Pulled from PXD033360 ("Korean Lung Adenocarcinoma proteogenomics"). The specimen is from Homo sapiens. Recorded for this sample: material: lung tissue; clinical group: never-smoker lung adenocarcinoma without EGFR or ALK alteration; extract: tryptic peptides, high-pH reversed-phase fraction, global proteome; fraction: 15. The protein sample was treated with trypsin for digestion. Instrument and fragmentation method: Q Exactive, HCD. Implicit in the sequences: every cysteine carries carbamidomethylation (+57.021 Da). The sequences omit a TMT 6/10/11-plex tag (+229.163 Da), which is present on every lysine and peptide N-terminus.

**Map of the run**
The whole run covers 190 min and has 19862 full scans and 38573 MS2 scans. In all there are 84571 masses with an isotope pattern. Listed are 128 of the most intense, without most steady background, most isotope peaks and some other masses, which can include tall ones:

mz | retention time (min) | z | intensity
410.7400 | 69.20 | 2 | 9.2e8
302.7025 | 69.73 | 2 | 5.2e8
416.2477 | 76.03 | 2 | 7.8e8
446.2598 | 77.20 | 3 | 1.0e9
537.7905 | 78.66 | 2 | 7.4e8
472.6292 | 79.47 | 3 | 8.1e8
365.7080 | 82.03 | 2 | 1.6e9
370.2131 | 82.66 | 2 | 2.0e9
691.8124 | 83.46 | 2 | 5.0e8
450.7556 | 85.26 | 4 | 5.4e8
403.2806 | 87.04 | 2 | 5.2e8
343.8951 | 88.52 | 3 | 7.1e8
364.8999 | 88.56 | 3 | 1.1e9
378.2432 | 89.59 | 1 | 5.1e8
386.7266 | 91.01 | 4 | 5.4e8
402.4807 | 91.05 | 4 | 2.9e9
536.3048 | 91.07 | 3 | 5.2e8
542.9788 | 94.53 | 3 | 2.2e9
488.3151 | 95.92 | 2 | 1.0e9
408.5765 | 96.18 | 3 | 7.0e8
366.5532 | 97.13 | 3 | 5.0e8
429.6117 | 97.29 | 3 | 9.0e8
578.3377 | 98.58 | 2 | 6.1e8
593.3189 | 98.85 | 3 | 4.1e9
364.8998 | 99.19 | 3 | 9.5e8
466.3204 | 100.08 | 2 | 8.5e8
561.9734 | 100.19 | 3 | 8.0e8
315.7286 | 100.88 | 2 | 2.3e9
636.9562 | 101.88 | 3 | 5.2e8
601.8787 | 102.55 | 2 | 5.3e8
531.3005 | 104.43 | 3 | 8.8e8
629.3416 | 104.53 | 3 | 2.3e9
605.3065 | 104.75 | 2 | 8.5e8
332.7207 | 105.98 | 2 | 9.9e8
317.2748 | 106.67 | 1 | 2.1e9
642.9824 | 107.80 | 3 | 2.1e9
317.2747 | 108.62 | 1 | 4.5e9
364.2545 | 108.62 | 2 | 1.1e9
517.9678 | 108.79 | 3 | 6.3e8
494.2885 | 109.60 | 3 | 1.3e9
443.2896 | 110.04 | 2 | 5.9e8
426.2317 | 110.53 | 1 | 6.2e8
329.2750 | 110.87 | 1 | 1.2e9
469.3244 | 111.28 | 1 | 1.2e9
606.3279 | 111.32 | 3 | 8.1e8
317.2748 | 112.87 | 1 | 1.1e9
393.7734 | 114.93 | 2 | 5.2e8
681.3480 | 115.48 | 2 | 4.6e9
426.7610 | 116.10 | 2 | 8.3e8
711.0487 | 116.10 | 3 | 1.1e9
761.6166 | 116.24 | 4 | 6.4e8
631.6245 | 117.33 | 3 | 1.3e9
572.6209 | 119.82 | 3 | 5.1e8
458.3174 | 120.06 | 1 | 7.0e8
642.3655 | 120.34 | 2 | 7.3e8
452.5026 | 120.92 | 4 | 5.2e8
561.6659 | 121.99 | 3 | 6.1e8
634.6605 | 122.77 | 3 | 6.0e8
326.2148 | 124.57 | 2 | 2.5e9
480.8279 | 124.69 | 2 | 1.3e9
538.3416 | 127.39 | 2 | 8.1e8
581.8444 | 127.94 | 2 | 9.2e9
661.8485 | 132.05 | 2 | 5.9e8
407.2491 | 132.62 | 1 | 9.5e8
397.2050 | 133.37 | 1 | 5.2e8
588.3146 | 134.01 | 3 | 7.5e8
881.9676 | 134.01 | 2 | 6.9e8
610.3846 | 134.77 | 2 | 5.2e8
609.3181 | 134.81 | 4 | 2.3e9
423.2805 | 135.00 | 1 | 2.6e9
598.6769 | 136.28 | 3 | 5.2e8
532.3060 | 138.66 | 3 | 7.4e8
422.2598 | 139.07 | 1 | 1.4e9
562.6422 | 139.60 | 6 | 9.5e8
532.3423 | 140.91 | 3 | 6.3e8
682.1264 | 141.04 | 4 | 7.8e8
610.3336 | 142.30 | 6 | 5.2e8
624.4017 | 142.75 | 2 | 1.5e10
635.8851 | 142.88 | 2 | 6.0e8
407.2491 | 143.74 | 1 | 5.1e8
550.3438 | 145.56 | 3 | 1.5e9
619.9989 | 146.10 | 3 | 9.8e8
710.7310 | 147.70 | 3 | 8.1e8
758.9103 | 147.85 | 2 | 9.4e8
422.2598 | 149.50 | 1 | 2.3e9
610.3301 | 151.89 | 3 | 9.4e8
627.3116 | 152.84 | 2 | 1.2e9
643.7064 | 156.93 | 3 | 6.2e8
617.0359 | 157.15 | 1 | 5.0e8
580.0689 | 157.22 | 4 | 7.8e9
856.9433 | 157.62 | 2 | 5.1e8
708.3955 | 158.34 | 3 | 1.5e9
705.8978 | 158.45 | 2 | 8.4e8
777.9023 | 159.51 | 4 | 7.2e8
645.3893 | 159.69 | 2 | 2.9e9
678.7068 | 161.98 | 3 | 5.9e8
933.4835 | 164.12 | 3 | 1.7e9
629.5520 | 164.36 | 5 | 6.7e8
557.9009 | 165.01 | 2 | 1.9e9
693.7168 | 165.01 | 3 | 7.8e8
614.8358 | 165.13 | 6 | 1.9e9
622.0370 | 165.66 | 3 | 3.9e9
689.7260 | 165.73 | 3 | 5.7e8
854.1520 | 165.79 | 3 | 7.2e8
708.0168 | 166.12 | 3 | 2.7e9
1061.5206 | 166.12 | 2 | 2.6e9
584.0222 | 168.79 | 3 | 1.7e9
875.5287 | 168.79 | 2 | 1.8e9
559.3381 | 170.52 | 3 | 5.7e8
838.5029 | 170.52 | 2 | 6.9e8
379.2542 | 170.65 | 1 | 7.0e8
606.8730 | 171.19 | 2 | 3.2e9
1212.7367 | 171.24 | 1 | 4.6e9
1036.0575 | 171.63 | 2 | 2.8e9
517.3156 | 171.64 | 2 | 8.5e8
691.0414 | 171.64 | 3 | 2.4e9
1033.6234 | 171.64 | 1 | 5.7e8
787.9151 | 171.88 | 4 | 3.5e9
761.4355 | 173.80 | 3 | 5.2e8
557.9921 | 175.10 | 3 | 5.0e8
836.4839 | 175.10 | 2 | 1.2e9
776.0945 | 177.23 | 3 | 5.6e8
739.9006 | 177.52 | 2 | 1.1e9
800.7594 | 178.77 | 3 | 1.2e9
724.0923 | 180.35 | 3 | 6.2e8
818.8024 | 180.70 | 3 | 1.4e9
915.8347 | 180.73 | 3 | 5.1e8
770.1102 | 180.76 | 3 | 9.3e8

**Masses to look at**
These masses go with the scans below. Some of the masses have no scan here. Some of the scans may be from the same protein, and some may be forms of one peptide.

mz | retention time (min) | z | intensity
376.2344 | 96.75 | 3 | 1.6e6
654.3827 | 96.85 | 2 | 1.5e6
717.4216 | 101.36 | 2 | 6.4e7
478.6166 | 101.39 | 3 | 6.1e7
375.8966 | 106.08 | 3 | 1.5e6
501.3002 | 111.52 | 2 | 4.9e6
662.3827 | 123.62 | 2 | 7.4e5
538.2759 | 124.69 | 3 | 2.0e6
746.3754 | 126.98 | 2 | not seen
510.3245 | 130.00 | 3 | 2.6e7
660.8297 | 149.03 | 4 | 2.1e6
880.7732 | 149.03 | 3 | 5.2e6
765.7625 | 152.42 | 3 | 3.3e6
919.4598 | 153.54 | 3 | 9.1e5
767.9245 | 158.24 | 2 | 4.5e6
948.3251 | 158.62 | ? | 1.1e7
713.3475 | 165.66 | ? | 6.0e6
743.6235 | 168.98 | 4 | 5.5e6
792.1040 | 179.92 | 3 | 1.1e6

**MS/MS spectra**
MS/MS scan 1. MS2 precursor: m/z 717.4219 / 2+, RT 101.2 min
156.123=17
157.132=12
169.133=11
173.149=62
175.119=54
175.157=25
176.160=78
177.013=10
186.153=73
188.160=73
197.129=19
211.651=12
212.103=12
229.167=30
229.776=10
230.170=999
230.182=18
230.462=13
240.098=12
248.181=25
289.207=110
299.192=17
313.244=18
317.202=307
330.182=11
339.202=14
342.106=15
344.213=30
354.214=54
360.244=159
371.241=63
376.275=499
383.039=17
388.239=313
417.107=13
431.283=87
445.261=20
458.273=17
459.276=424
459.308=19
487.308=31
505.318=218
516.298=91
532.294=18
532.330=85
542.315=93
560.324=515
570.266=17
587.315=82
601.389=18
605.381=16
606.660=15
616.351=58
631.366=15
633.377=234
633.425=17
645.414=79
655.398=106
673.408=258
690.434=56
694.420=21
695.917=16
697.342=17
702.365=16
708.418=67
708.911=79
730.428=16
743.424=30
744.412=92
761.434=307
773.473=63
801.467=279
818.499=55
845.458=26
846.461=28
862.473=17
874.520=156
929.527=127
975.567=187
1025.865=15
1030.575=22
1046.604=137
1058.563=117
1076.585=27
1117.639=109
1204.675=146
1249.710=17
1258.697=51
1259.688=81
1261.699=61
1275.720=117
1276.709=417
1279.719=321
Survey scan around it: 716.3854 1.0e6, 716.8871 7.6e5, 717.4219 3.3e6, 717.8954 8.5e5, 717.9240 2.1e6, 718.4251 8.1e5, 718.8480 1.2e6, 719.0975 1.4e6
Peak identities: 376.275 [y1]; 505.318 [y2]; 633.377 [y3]; 761.434 [y4]; 874.520 [y5]; 975.567 [y6]; 1046.604 [y7]; 1117.639 [y8]; 317.202 [b1]; 388.239 [b2]; 459.276 [b3]; 560.324 [b4]; 673.408 [b5]; 801.467 [b6]; 929.527 [b7]; 1058.563 [b8]; 487.308 [y2-H2O]; 616.351 [y3-NH3]; 743.424 [y4-H2O]; 744.412 [y4-NH3]; 542.315 [b4-H2O]; 655.398 [b5-H2O]; 289.207 [a1]; 360.244 [a2]; 431.283 [a3]; 532.330 [a4]; 645.414 [a5]; 773.473 [a6]; 1030.575 [a8]; 708.418 [prec-H2O++]; 708.911 [prec-NH3++]; 230.170 [cleaved tag]
Proposed peptide: SAATLQQEK
Match confidence: 99%

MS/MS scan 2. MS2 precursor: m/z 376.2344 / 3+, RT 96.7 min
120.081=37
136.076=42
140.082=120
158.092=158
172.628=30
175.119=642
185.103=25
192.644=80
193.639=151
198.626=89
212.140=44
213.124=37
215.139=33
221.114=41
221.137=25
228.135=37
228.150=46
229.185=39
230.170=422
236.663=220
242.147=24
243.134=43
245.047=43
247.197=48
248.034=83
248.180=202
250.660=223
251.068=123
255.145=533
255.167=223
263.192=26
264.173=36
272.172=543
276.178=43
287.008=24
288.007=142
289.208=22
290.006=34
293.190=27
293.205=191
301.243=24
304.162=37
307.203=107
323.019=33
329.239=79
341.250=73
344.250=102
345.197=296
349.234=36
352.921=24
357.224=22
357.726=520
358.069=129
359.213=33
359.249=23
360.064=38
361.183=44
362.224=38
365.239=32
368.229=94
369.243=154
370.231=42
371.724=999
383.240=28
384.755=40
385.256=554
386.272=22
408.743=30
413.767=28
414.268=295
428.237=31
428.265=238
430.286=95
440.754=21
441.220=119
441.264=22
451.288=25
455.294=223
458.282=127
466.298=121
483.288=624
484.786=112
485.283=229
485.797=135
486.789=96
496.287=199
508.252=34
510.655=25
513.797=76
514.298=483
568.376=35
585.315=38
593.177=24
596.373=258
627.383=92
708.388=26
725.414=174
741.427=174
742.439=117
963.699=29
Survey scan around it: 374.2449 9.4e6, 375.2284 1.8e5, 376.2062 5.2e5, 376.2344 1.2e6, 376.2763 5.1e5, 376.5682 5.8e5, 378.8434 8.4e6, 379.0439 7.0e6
Peak identities: 175.119 [y1]; 272.172 [y2]; 385.256 [y3]; 514.298 [y4]; 627.383 [y5]; 741.427 [y6]; 386.272 [b1]; 193.639 [b1++]; 250.660 [b2++]; 307.203 [b3++]; 742.439 [b4]; 371.724 [b4++]; 428.265 [b5++]; 158.092 [y1-NH3]; 255.145 [y2-NH3]; 368.229 [y3-NH3]; 496.287 [y4-H2O]; 483.288 [b2-NH3]; 242.147 [b2-NH3++]; 596.373 [b3-NH3]; 725.414 [b4-NH3]; 370.231 [prec-H2O+++]; 215.139 [internal LE-CO]; 228.135 [internal NL]; 243.134 [internal LE]; 230.170 [cleaved tag]
Proposed peptide: RNLELPR
Match confidence: 99%

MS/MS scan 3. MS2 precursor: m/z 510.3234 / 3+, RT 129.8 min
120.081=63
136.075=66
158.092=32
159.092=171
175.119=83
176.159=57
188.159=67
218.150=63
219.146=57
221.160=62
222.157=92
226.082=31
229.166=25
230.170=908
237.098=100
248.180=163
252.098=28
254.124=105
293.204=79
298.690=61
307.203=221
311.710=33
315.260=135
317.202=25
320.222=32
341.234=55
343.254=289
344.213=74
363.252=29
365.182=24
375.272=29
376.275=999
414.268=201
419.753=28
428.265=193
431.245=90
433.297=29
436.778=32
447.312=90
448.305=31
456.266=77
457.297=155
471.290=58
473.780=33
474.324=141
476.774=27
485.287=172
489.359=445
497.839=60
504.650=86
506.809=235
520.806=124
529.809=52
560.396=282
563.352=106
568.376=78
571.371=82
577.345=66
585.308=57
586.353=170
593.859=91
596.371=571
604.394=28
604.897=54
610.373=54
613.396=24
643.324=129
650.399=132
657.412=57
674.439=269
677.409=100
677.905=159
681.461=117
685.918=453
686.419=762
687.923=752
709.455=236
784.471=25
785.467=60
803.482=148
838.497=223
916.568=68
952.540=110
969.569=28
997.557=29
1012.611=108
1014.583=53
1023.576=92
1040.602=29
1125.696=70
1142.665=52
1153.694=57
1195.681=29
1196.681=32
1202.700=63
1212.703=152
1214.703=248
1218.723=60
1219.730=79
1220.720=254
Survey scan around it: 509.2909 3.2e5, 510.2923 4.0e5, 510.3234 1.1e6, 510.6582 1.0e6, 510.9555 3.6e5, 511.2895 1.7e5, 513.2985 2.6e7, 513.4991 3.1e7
Peak identities: 376.275 [y1]; 489.359 [y2]; 560.396 [y3]; 674.439 [y4]; 803.482 [y5]; 916.568 [y6]; 593.859 [y8++]; 343.254 [b1]; 457.297 [b2]; 613.396 [b3]; 307.203 [b3++]; 428.265 [b5++]; 969.569 [b6]; 485.287 [b6++]; 1040.602 [b7]; 520.806 [b7++]; 1153.694 [b8]; 577.345 [b8++]; 657.412 [y4-NH3]; 785.467 [y5-H2O]; 596.371 [b3-NH3]; 298.690 [b3-NH3++]; 709.455 [b4-NH3]; 838.497 [b5-NH3]; 419.753 [b5-NH3++]; 952.540 [b6-NH3]; 476.774 [b6-NH3++]; 1023.576 [b7-NH3]; 315.260 [a1]; 1012.611 [a7]; 1125.696 [a8]; 504.650 [prec-NH3+++]; 230.170 [cleaved tag]
Proposed peptide: LNRIENALK
Match confidence: 99%

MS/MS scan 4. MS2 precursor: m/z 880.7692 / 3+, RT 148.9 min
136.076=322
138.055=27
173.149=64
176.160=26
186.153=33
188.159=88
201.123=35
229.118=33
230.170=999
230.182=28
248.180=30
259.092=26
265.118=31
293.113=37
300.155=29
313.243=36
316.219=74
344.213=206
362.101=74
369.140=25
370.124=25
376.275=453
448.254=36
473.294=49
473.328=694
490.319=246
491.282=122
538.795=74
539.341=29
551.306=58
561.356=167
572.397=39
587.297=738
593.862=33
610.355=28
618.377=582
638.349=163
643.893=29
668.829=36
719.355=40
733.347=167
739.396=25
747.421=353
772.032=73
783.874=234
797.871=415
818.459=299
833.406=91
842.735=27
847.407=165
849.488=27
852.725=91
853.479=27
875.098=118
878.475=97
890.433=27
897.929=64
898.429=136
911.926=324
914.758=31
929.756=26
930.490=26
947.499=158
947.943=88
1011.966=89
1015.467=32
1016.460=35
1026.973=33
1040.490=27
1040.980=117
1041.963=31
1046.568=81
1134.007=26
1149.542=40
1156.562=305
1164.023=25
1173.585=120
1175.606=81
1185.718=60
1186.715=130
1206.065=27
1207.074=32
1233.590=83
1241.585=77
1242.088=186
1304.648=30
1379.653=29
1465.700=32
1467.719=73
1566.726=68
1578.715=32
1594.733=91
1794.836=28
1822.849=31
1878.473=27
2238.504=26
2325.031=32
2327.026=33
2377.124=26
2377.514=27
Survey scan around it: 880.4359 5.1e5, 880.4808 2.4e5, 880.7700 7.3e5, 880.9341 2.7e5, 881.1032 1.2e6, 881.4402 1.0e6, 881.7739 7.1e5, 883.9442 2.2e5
Peak identities: 376.275 [y1]; 490.319 [y2]; 561.356 [y3]; 618.377 [y4]; 747.421 [y5]; 818.459 [y6]; 947.499 [y7]; 1046.568 [y8]; 1175.606 [y9]; 1304.648 [y10]; 1467.719 [y11]; 344.213 [b1]; 491.282 [b2]; 638.349 [b3]; 739.396 [b4]; 448.254 [b5++]; 1173.585 [b7]; 587.297 [b7++]; 668.829 [b8++]; 1465.700 [b9]; 733.347 [b9++]; 1594.733 [b10]; 797.871 [b10++]; 847.407 [b11++]; 1822.849 [b12]; 911.926 [b12++]; 1011.966 [b14++]; 473.294 [y2-NH3]; 878.475 [b5-NH3]; 1156.562 [b7-NH3]; 316.219 [a1]; 610.355 [a3]; 875.098 [prec-NH3+++]; 201.123 [internal EV-CO]; 229.118 [internal EV]; 259.092 [internal EE]; 265.118 [internal YE-CO]; 293.113 [internal YE]; 300.155 [internal VEA]; 136.076 [immonium Y]; 230.170 [cleaved tag]
Proposed peptide: NFFTRYDYEEVEAEGANK
Match confidence: 99%

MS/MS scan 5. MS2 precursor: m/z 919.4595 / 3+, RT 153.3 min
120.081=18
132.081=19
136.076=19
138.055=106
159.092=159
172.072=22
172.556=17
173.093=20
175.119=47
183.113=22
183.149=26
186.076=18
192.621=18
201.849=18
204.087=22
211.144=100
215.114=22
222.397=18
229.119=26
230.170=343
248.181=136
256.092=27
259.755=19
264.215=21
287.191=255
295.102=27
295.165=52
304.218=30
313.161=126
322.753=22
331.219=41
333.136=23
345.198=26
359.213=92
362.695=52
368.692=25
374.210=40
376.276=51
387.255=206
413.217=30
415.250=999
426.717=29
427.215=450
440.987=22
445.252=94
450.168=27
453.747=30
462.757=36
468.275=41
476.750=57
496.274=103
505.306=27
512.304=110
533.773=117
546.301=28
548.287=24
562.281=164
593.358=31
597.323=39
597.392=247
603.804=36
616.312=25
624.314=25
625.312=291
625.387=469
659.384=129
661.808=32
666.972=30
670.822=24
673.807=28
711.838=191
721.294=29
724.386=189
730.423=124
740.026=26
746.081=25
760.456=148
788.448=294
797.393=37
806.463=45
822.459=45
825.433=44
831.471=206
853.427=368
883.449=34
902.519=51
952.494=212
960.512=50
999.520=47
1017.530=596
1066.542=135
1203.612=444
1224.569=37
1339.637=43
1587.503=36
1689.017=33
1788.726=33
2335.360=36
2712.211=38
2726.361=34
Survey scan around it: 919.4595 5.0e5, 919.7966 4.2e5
Peak identities: 175.119 [y1]; 374.210 [y4]; 445.252 [y5]; 546.301 [y6]; 659.384 [y7]; 730.423 [y8]; 831.471 [y9]; 960.512 [y10]; 1017.530 [y11]; 1203.612 [y12]; 359.213 [b1]; 496.274 [b2]; 625.312 [b3]; 313.161 [b3++]; 724.386 [b4]; 362.695 [b4++]; 853.427 [b5]; 427.215 [b5++]; 952.494 [b6]; 476.750 [b6++]; 1066.542 [b7]; 533.773 [b7++]; 562.281 [b8++]; 1339.637 [b10]; 215.114 [y2-NH3]; 999.520 [y11-H2O]; 603.804 [b9-H2O++]; 661.808 [b10-NH3++]; 711.838 [b11-H2O++]; 331.219 [a1]; 468.275 [a2]; 597.323 [a3]; 825.433 [a5]; 172.072 [internal NG]; 173.093 [internal TA]; 229.119 [internal EV]; 159.092 [immonium W]; 230.170 [cleaved tag]
Proposed peptide: EHEVEVNGTDTLWGETALTAAAGR
Match confidence: 99%

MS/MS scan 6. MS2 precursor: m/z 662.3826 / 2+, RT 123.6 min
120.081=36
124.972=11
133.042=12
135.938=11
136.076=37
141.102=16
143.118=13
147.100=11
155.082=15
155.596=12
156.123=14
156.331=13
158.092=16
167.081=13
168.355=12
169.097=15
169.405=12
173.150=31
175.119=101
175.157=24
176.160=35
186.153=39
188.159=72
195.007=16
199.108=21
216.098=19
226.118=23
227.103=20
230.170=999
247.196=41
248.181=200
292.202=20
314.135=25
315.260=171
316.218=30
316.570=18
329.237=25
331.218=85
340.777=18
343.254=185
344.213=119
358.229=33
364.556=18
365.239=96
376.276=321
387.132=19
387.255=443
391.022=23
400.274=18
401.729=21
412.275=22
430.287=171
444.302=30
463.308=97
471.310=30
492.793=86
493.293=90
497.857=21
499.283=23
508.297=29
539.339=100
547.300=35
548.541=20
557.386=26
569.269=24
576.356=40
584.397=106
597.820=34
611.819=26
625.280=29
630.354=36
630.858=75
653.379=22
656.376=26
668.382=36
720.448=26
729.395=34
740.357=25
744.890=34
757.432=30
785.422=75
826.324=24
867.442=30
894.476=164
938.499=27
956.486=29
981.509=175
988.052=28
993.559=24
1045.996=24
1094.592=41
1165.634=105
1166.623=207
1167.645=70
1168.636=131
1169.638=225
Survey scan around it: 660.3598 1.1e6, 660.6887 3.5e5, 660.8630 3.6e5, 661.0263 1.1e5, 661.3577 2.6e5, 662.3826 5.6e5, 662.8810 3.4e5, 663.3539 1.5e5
Peak identities: 376.276 [y1]; 539.339 [y2]; 668.382 [y3]; 894.476 [y5]; 981.509 [y6]; 343.254 [b1]; 430.287 [b2]; 656.376 [b4]; 785.422 [b5]; 412.275 [b2-H2O]; 315.260 [a1]; 757.432 [a5]; 653.379 [prec-H2O++]; 314.135 [internal SPE]; 136.076 [immonium Y]; 230.170 [cleaved tag]
Proposed peptide: ISPEEYK
Match confidence: 90%

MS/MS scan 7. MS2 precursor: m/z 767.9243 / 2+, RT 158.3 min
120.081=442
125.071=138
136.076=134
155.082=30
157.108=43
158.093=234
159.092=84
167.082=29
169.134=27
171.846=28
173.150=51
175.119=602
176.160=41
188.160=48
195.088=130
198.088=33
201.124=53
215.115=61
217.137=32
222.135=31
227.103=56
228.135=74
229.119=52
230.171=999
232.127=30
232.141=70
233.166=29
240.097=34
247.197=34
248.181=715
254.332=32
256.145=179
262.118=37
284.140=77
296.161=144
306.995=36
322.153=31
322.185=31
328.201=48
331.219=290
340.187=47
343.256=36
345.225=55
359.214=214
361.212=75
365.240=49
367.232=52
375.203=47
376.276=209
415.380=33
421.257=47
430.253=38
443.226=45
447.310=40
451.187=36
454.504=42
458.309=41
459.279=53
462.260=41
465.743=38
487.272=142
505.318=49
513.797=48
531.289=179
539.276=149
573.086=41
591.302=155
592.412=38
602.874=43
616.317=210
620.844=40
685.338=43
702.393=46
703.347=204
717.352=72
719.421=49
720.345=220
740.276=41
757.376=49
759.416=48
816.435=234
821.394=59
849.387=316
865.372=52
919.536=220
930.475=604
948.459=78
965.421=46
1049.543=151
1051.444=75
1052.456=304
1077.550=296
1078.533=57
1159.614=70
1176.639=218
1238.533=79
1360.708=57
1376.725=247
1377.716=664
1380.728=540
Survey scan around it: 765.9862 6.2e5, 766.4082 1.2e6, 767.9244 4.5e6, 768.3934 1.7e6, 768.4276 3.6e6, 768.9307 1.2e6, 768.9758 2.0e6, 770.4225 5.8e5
Peak identities: 175.119 [y1]; 232.141 [y2]; 345.225 [y3]; 458.309 [y4]; 719.421 [y6]; 919.536 [y8]; 1176.639 [y10]; 359.214 [b1]; 487.272 [b2]; 616.317 [b3]; 703.347 [b4]; 816.435 [b5]; 930.475 [b6]; 1077.550 [b7]; 157.108 [y1-H2O]; 158.093 [y1-NH3]; 215.115 [y2-NH3]; 328.201 [y3-NH3]; 702.393 [y6-NH3]; 1159.614 [y10-NH3]; 685.338 [b4-H2O]; 331.219 [a1]; 459.279 [a2]; 1049.543 [a7]; 759.416 [prec-NH3++]; 375.203 [internal LNF]; 120.081 [immonium F]; 230.171 [cleaved tag]
Proposed peptide: EQESLNFLIGR
Match confidence: 99%

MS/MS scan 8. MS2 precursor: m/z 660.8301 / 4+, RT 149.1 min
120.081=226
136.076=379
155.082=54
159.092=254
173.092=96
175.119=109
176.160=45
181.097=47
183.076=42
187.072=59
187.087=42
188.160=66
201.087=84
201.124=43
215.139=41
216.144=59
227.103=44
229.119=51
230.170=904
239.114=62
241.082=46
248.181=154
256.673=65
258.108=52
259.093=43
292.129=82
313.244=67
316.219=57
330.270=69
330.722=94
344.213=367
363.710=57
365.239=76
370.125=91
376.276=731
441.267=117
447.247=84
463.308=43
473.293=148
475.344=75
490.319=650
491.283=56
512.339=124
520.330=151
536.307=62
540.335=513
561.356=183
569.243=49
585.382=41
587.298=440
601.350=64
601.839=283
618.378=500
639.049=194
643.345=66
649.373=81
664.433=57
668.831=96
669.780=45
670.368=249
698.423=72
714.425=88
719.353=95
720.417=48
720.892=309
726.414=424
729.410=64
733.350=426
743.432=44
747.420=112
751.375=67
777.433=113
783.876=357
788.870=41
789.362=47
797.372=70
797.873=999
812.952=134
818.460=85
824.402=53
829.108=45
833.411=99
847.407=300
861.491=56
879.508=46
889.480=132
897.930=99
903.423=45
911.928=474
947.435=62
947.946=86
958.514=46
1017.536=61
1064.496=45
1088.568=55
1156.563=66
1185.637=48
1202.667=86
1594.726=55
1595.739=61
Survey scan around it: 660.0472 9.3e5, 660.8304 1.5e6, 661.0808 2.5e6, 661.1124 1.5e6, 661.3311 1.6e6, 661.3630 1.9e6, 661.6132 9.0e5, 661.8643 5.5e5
Same neutral mass as scan 4, in a different charge state and at about the same time. Shared peaks include scan 4's b11++, b12++, y1, y2, y3, y4, y5 and y6.
Peak identities: 376.276 [y1]; 490.319 [y2]; 561.356 [y3]; 618.378 [y4]; 747.420 [y5]; 818.460 [y6]; 344.213 [b1]; 491.283 [b2]; 587.298 [b7++]; 668.831 [b8++]; 733.350 [b9++]; 1594.726 [b10]; 797.873 [b10++]; 847.407 [b11++]; 911.928 [b12++]; 473.293 [y2-NH3]; 601.350 [y4-NH3]; 729.410 [y5-H2O]; 1156.563 [b7-NH3]; 788.870 [b10-H2O++]; 789.362 [b10-NH3++]; 903.423 [b12-NH3++]; 316.219 [a1]; 173.092 [internal EA-CO]; 183.076 [internal EA-H2O]; 187.072 [internal EG]; 201.087 [internal EA]; 201.124 [internal EV-CO]; 229.119 [internal EV]; 241.082 [internal EE-H2O]; 258.108 [internal AEG]; 259.093 [internal EE]; 120.081 [immonium F]; 136.076 [immonium Y]; 230.170 [cleaved tag]; 1595.739 [b10 isotope]
Proposed peptide: NFFTRYDYEEVEAEGANK
Match confidence: 99%
Further peaks fit a co-eluting peptide: NPVWYQALTHGLNEEQRK (4+, m/z 661.11): 441.267 [b2]; 540.335 [b3]; 726.414 [b4]; 889.480 [b5]; 1017.536 [b6]; 1088.568 [b7]; 1202.667 [y8]

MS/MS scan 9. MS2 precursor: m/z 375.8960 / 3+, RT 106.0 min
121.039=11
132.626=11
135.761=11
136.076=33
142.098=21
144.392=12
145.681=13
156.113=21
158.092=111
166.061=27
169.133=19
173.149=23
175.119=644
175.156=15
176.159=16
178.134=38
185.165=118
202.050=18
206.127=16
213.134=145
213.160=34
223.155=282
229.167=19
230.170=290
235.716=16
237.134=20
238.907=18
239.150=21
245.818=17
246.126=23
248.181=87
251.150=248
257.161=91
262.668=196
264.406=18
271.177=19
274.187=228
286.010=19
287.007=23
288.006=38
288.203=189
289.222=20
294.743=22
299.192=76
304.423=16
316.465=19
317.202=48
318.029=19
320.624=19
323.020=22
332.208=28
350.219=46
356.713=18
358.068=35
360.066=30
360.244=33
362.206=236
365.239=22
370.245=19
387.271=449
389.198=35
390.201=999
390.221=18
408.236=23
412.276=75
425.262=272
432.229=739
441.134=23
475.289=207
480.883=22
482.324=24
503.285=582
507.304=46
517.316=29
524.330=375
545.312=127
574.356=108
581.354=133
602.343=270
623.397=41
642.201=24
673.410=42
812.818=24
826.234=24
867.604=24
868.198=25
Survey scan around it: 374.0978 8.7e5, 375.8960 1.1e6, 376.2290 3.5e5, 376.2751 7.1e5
Peak identities: 175.119 [y1]; 274.187 [y2]; 387.271 [y3]; 524.330 [y4]; 262.668 [y4++]; 623.397 [y5]; 390.201 [b1]; 503.285 [b2]; 158.092 [y1-NH3]; 257.161 [y2-NH3]; 370.245 [y3-NH3]; 507.304 [y4-NH3]; 362.206 [a1]; 475.289 [a2]; 574.356 [a3]; 185.165 [internal LV-CO]; 213.160 [internal LV]; 223.155 [internal HI-CO]; 237.134 [internal VH]; 251.150 [internal HI]; 350.219 [internal LVH]; 230.170 [cleaved tag]
Proposed peptide: CLVHIVR
Match confidence: 99%

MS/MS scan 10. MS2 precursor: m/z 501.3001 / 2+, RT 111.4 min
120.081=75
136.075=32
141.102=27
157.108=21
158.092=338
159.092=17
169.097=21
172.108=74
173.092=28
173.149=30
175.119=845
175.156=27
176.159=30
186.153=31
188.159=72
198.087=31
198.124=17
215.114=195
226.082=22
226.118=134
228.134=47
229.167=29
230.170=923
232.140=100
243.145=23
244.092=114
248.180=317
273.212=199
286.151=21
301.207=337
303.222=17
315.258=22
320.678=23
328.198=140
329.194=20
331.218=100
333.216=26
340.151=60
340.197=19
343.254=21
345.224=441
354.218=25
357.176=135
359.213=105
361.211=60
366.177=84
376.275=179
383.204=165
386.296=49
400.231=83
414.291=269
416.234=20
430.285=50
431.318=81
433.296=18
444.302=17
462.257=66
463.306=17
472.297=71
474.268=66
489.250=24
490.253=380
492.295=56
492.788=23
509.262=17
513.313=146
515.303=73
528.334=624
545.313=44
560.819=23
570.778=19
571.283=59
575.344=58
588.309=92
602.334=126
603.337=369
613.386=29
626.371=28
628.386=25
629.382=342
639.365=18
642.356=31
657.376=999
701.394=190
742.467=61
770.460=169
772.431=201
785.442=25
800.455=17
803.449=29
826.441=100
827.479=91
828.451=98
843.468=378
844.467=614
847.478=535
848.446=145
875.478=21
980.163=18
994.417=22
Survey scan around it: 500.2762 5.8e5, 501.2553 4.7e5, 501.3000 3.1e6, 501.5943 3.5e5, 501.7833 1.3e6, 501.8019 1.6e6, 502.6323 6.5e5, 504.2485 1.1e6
Peak identities: 175.119 [y1]; 232.140 [y2]; 345.224 [y3]; 474.268 [y4]; 588.309 [y5]; 701.394 [y6]; 301.207 [b1]; 414.291 [b2]; 528.334 [b3]; 657.376 [b4]; 770.460 [b5]; 827.479 [b6]; 157.108 [y1-H2O]; 158.092 [y1-NH3]; 215.114 [y2-NH3]; 328.198 [y3-NH3]; 571.283 [y5-NH3]; 639.365 [b4-H2O]; 273.212 [a1]; 386.296 [a2]; 629.382 [a4]; 742.467 [a5]; 492.295 [prec-H2O++]; 492.788 [prec-NH3++]; 226.082 [internal NE-H2O]; 228.134 [internal LN]; 244.092 [internal NE]; 357.176 [internal LNE]; 230.170 [cleaved tag]
Proposed peptide: ALNELGR
Match confidence: 99%

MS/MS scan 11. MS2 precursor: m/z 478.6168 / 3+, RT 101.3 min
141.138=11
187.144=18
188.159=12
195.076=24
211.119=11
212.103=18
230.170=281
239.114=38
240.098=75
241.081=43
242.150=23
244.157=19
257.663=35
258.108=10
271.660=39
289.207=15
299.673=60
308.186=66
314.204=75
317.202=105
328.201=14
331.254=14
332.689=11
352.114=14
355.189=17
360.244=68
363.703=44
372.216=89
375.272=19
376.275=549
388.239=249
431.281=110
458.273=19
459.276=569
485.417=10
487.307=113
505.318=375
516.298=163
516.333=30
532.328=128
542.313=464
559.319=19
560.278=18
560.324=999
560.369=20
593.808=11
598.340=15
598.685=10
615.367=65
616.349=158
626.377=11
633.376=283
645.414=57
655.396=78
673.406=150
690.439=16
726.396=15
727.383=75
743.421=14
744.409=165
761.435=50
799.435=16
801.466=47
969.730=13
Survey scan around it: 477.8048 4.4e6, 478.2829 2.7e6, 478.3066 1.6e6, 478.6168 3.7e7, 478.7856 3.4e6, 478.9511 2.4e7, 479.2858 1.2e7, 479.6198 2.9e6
The same neutral mass as scan 1, in a different charge state and at about the same time. Recurring here: scan 1's b3, b4, b5, b6, y1, y2, y3 and y4.
Peak identities: 376.275 [y1]; 505.318 [y2]; 633.376 [y3]; 761.435 [y4]; 559.319 [y8++]; 317.202 [b1]; 388.239 [b2]; 459.276 [b3]; 560.324 [b4]; 673.406 [b5]; 801.466 [b6]; 487.307 [y2-H2O]; 244.157 [y2-H2O++]; 615.367 [y3-H2O]; 616.349 [y3-NH3]; 308.186 [y3-H2O++]; 743.421 [y4-H2O]; 744.409 [y4-NH3]; 372.216 [y4-H2O++]; 542.313 [b4-H2O]; 655.396 [b5-H2O]; 289.207 [a1]; 360.244 [a2]; 431.281 [a3]; 532.328 [a4]; 645.414 [a5]; 240.098 [internal QE-H2O]; 242.150 [internal LQ]; 258.108 [internal QE]; 230.170 [cleaved tag]
Proposed peptide: SAATLQQEK
Match confidence: 99%

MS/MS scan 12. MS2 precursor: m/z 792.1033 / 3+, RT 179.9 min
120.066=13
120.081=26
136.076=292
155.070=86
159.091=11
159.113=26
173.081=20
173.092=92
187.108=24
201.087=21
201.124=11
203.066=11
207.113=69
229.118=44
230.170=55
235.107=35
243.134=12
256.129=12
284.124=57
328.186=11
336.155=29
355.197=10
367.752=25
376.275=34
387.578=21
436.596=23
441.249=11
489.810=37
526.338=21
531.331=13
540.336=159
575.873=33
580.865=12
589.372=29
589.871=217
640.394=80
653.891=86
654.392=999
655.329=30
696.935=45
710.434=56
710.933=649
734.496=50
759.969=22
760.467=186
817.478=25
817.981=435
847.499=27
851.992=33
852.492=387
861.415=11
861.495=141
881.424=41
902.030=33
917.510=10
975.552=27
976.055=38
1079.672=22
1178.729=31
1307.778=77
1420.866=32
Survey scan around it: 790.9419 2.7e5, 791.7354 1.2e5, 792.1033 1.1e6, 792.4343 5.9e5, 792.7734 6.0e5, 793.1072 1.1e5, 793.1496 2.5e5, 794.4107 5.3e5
Peak identities: 120.066 [y1]; 734.496 [b2]; 367.752 [b2++]; 489.810 [b4++]; 1079.672 [b5]; 540.336 [b5++]; 1178.729 [b6]; 589.871 [b6++]; 1307.778 [b7]; 654.392 [b7++]; 1420.866 [b8]; 710.933 [b8++]; 760.467 [b9++]; 817.981 [b10++]; 861.495 [b11++]; 975.552 [b13++]; 173.092 [y2-H2O]; 336.155 [y3-H2O]; 531.331 [b5-H2O++]; 580.865 [b6-H2O++]; 852.492 [b11-H2O++]; 902.030 [b12-H2O++]; 159.113 [internal SV-CO]; 187.108 [internal SV]; 201.087 [internal EA]; 201.124 [internal TV]; 203.066 [internal DS]; 207.113 [internal AY-CO]; 229.118 [internal VE]; 235.107 [internal AY]; 243.134 [internal EI]; 328.186 [internal IVD]; 120.081 [immonium F]; 136.076 [immonium Y]; 230.170 [cleaved tag]; 976.055 [b13++ isotope]
Proposed peptide: FKPFTVEIVDSVEAYAT
Match confidence: 99%

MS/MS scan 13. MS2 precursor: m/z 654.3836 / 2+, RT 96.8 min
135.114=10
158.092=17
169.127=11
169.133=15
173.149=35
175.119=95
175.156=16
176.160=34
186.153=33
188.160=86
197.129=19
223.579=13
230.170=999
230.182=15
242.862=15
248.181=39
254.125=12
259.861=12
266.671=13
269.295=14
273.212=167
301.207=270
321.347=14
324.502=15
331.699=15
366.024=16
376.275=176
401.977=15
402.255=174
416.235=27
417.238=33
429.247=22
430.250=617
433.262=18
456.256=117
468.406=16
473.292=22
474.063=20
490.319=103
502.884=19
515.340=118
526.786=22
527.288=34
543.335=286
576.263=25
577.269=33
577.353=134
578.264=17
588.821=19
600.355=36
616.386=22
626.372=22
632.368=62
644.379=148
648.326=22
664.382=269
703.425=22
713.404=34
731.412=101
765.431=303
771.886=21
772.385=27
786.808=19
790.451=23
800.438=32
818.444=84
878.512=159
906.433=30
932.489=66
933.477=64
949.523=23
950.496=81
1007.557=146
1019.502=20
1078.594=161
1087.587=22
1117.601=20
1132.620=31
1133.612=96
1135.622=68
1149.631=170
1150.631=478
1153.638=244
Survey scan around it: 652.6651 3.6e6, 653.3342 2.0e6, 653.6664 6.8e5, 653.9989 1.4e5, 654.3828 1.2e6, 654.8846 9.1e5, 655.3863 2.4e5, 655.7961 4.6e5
Peak identities: 376.275 [y1]; 490.319 [y2]; 577.353 [y3]; 664.382 [y4]; 765.431 [y5]; 878.512 [y6]; 1007.557 [y7]; 301.207 [b1]; 430.250 [b2]; 543.335 [b3]; 644.379 [b4]; 731.412 [b5]; 818.444 [b6]; 932.489 [b7]; 473.292 [y2-NH3]; 626.372 [b4-H2O]; 713.404 [b5-H2O]; 800.438 [b6-H2O]; 273.212 [a1]; 402.255 [a2]; 515.340 [a3]; 616.386 [a4]; 790.451 [a6]; 230.170 [cleaved tag]
Proposed peptide: AEITSSNK
Match confidence: 99%

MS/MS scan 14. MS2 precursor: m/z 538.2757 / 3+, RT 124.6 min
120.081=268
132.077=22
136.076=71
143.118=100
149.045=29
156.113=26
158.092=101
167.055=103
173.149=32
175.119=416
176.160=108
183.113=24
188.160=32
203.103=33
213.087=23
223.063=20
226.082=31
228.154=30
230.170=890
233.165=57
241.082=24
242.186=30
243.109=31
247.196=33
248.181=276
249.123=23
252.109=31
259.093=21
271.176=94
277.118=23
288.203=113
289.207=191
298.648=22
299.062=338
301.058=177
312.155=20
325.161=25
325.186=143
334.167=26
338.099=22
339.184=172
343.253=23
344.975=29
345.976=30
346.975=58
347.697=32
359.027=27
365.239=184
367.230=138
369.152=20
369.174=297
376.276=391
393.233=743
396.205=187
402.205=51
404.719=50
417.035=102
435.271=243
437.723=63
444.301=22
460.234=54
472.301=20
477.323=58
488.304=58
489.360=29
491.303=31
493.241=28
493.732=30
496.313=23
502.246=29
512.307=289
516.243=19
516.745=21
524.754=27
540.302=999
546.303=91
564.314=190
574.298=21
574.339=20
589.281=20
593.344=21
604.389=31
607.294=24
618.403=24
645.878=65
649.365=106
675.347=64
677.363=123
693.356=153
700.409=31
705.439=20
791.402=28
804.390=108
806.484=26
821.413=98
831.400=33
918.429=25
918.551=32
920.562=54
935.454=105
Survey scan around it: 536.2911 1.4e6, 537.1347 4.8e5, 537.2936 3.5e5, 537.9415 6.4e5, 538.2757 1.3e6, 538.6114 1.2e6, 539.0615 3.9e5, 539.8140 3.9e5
Peak identities: 175.119 [y1]; 288.203 [y2]; 435.271 [y3]; 564.314 [y4]; 693.356 [y5]; 821.413 [y6]; 935.454 [y7]; 393.233 [b1]; 540.302 [b2]; 677.363 [b3]; 339.184 [b3++]; 791.402 [b4]; 396.205 [b4++]; 460.234 [b5++]; 524.754 [b6++]; 589.281 [b7++]; 158.092 [y1-NH3]; 271.176 [y2-NH3]; 546.303 [y4-H2O]; 675.347 [y5-H2O]; 804.390 [y6-NH3]; 402.205 [y6-H2O++]; 918.429 [y7-NH3]; 516.243 [b6-NH3++]; 365.239 [a1]; 512.307 [a2]; 649.365 [a3]; 241.082 [internal EE-H2O]; 243.109 [internal NQ]; 249.123 [internal EF-CO]; 252.109 [internal HN]; 259.093 [internal EE]; 277.118 [internal EF]; 120.081 [immonium F]; 136.076 [immonium Y]; 230.170 [cleaved tag]; 516.745 [b6-NH3++ isotope]
Proposed peptide: YFHNQEEFLR via the M+1 peak
Match confidence: 99%

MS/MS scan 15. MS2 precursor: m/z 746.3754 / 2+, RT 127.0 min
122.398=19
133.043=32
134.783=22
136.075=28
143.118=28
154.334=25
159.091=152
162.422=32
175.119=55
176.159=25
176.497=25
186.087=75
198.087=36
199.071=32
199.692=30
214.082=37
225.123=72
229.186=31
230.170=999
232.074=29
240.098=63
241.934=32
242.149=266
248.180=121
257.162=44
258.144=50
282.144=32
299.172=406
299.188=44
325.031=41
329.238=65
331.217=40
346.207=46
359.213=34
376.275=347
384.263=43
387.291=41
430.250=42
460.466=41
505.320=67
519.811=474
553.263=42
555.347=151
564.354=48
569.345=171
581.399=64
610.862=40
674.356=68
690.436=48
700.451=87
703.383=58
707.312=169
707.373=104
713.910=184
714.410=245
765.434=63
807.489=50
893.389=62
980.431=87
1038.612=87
Peak identities: none
Proposed peptide: unknown

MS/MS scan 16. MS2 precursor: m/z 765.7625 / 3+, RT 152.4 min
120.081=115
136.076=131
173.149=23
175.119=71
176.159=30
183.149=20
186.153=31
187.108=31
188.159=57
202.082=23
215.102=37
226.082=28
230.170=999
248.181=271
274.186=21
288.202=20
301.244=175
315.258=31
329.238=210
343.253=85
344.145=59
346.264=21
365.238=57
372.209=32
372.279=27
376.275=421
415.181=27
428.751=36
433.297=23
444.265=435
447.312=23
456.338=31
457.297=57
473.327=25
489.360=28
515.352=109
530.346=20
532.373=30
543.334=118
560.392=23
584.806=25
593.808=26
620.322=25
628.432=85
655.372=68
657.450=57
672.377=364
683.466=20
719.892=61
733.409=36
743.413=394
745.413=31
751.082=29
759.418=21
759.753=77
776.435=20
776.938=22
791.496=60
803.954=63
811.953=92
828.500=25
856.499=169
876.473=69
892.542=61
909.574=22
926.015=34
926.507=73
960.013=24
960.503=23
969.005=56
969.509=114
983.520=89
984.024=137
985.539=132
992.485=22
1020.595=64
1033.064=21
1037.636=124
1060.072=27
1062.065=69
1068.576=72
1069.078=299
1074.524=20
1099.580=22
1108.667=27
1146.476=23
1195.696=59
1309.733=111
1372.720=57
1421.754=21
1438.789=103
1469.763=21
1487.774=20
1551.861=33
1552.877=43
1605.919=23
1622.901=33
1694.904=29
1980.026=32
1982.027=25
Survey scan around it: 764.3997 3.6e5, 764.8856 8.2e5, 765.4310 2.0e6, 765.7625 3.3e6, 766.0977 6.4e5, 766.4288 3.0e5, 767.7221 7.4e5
Peak identities: 376.275 [y1]; 532.373 [y2]; 909.574 [y5]; 1037.636 [y7]; 1108.667 [y8]; 1195.696 [y9]; 1309.733 [y10]; 655.372 [y10++]; 1438.789 [y11]; 719.892 [y11++]; 1551.861 [y12]; 776.435 [y12++]; 1622.901 [y13]; 811.953 [y13++]; 876.473 [y14++]; 926.015 [y15++]; 983.520 [y16++]; 329.238 [b1]; 444.265 [b2]; 543.334 [b3]; 672.377 [b4]; 743.413 [b5]; 856.499 [b6]; 985.539 [b7]; 1099.580 [b8]; 960.013 [b16++]; 515.352 [y2-NH3]; 628.432 [y3-NH3]; 791.496 [y4-NH3]; 892.542 [y5-NH3]; 1020.595 [y7-NH3]; 1421.754 [y11-NH3]; 301.244 [a1]; 828.500 [a6]; 759.418 [prec-H2O+++]; 759.753 [prec-NH3+++]; 187.108 [internal DV-CO]; 202.082 [internal NS]; 215.102 [internal DV]; 344.145 [internal DVE]; 415.181 [internal DVEA]; 136.076 [immonium Y]; 230.170 [cleaved tag]; 776.938 [y12++ isotope]; 984.024 [y16++ isotope]; 1552.877 [y12 isotope]
Proposed peptide: VDVEALENSAGATYIRK via the M+1 peak
Match confidence: 99%

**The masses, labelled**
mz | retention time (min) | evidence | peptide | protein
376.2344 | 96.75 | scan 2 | RNLELPR | LIMA1
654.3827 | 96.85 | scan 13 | AEITSSNK | LZTFL1
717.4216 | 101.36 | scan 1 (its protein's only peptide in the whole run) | SAATLQQEK | FBLN1 (rests on one peptide)
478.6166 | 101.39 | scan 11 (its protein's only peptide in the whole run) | SAATLQQEK | FBLN1 (rests on one peptide)
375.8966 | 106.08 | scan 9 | CLVHIVR | ZC3H7B
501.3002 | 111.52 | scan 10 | ALNELGR | ZC3H7B
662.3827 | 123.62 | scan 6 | ISPEEYK | SPG11
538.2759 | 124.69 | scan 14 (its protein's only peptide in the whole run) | YFHNQEEFLR via the M+1 peak | HLA-DRB3 (rests on one peptide)
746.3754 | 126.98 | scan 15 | no label | -
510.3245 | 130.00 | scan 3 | LNRIENALK | SRP72
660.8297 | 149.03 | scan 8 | NFFTRYDYEEVEAEGANK | PGM1
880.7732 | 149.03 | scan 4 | NFFTRYDYEEVEAEGANK | PGM1
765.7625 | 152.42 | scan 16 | VDVEALENSAGATYIRK via the M+1 peak | SRP72
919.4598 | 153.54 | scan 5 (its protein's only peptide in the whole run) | EHEVEVNGTDTLWGETALTAAAGR | TANC1 (rests on one peptide)
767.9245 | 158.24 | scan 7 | EQESLNFLIGR | SPG11
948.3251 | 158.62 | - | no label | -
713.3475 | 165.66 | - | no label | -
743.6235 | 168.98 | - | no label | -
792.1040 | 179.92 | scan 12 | FKPFTVEIVDSVEAYAT | PGM1

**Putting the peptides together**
- Scans 3 and 16: 2 peptides of Signal recognition particle subunit SRP72 (SRP72, O76094). These scans cover residues 91-99 and 516-532 of its 671 residues.
- Scans 4, 8 and 12: 2 peptides of Phosphoglucomutase-1 (PGM1, P36871). These scans cover residues 181-197 and 423-440 of its 562 residues.
- Scans 6 and 7: 2 peptides of Spatacsin (SPG11, Q96JI7). These scans cover residues 870-876 and 1874-1884 of its 2443 residues.
- Scans 9 and 10: 2 peptides of Zinc finger CCCH domain-containing protein 7B (ZC3H7B, Q9UGR2). These scans cover residues 125-131 and 590-596 of its 977 residues.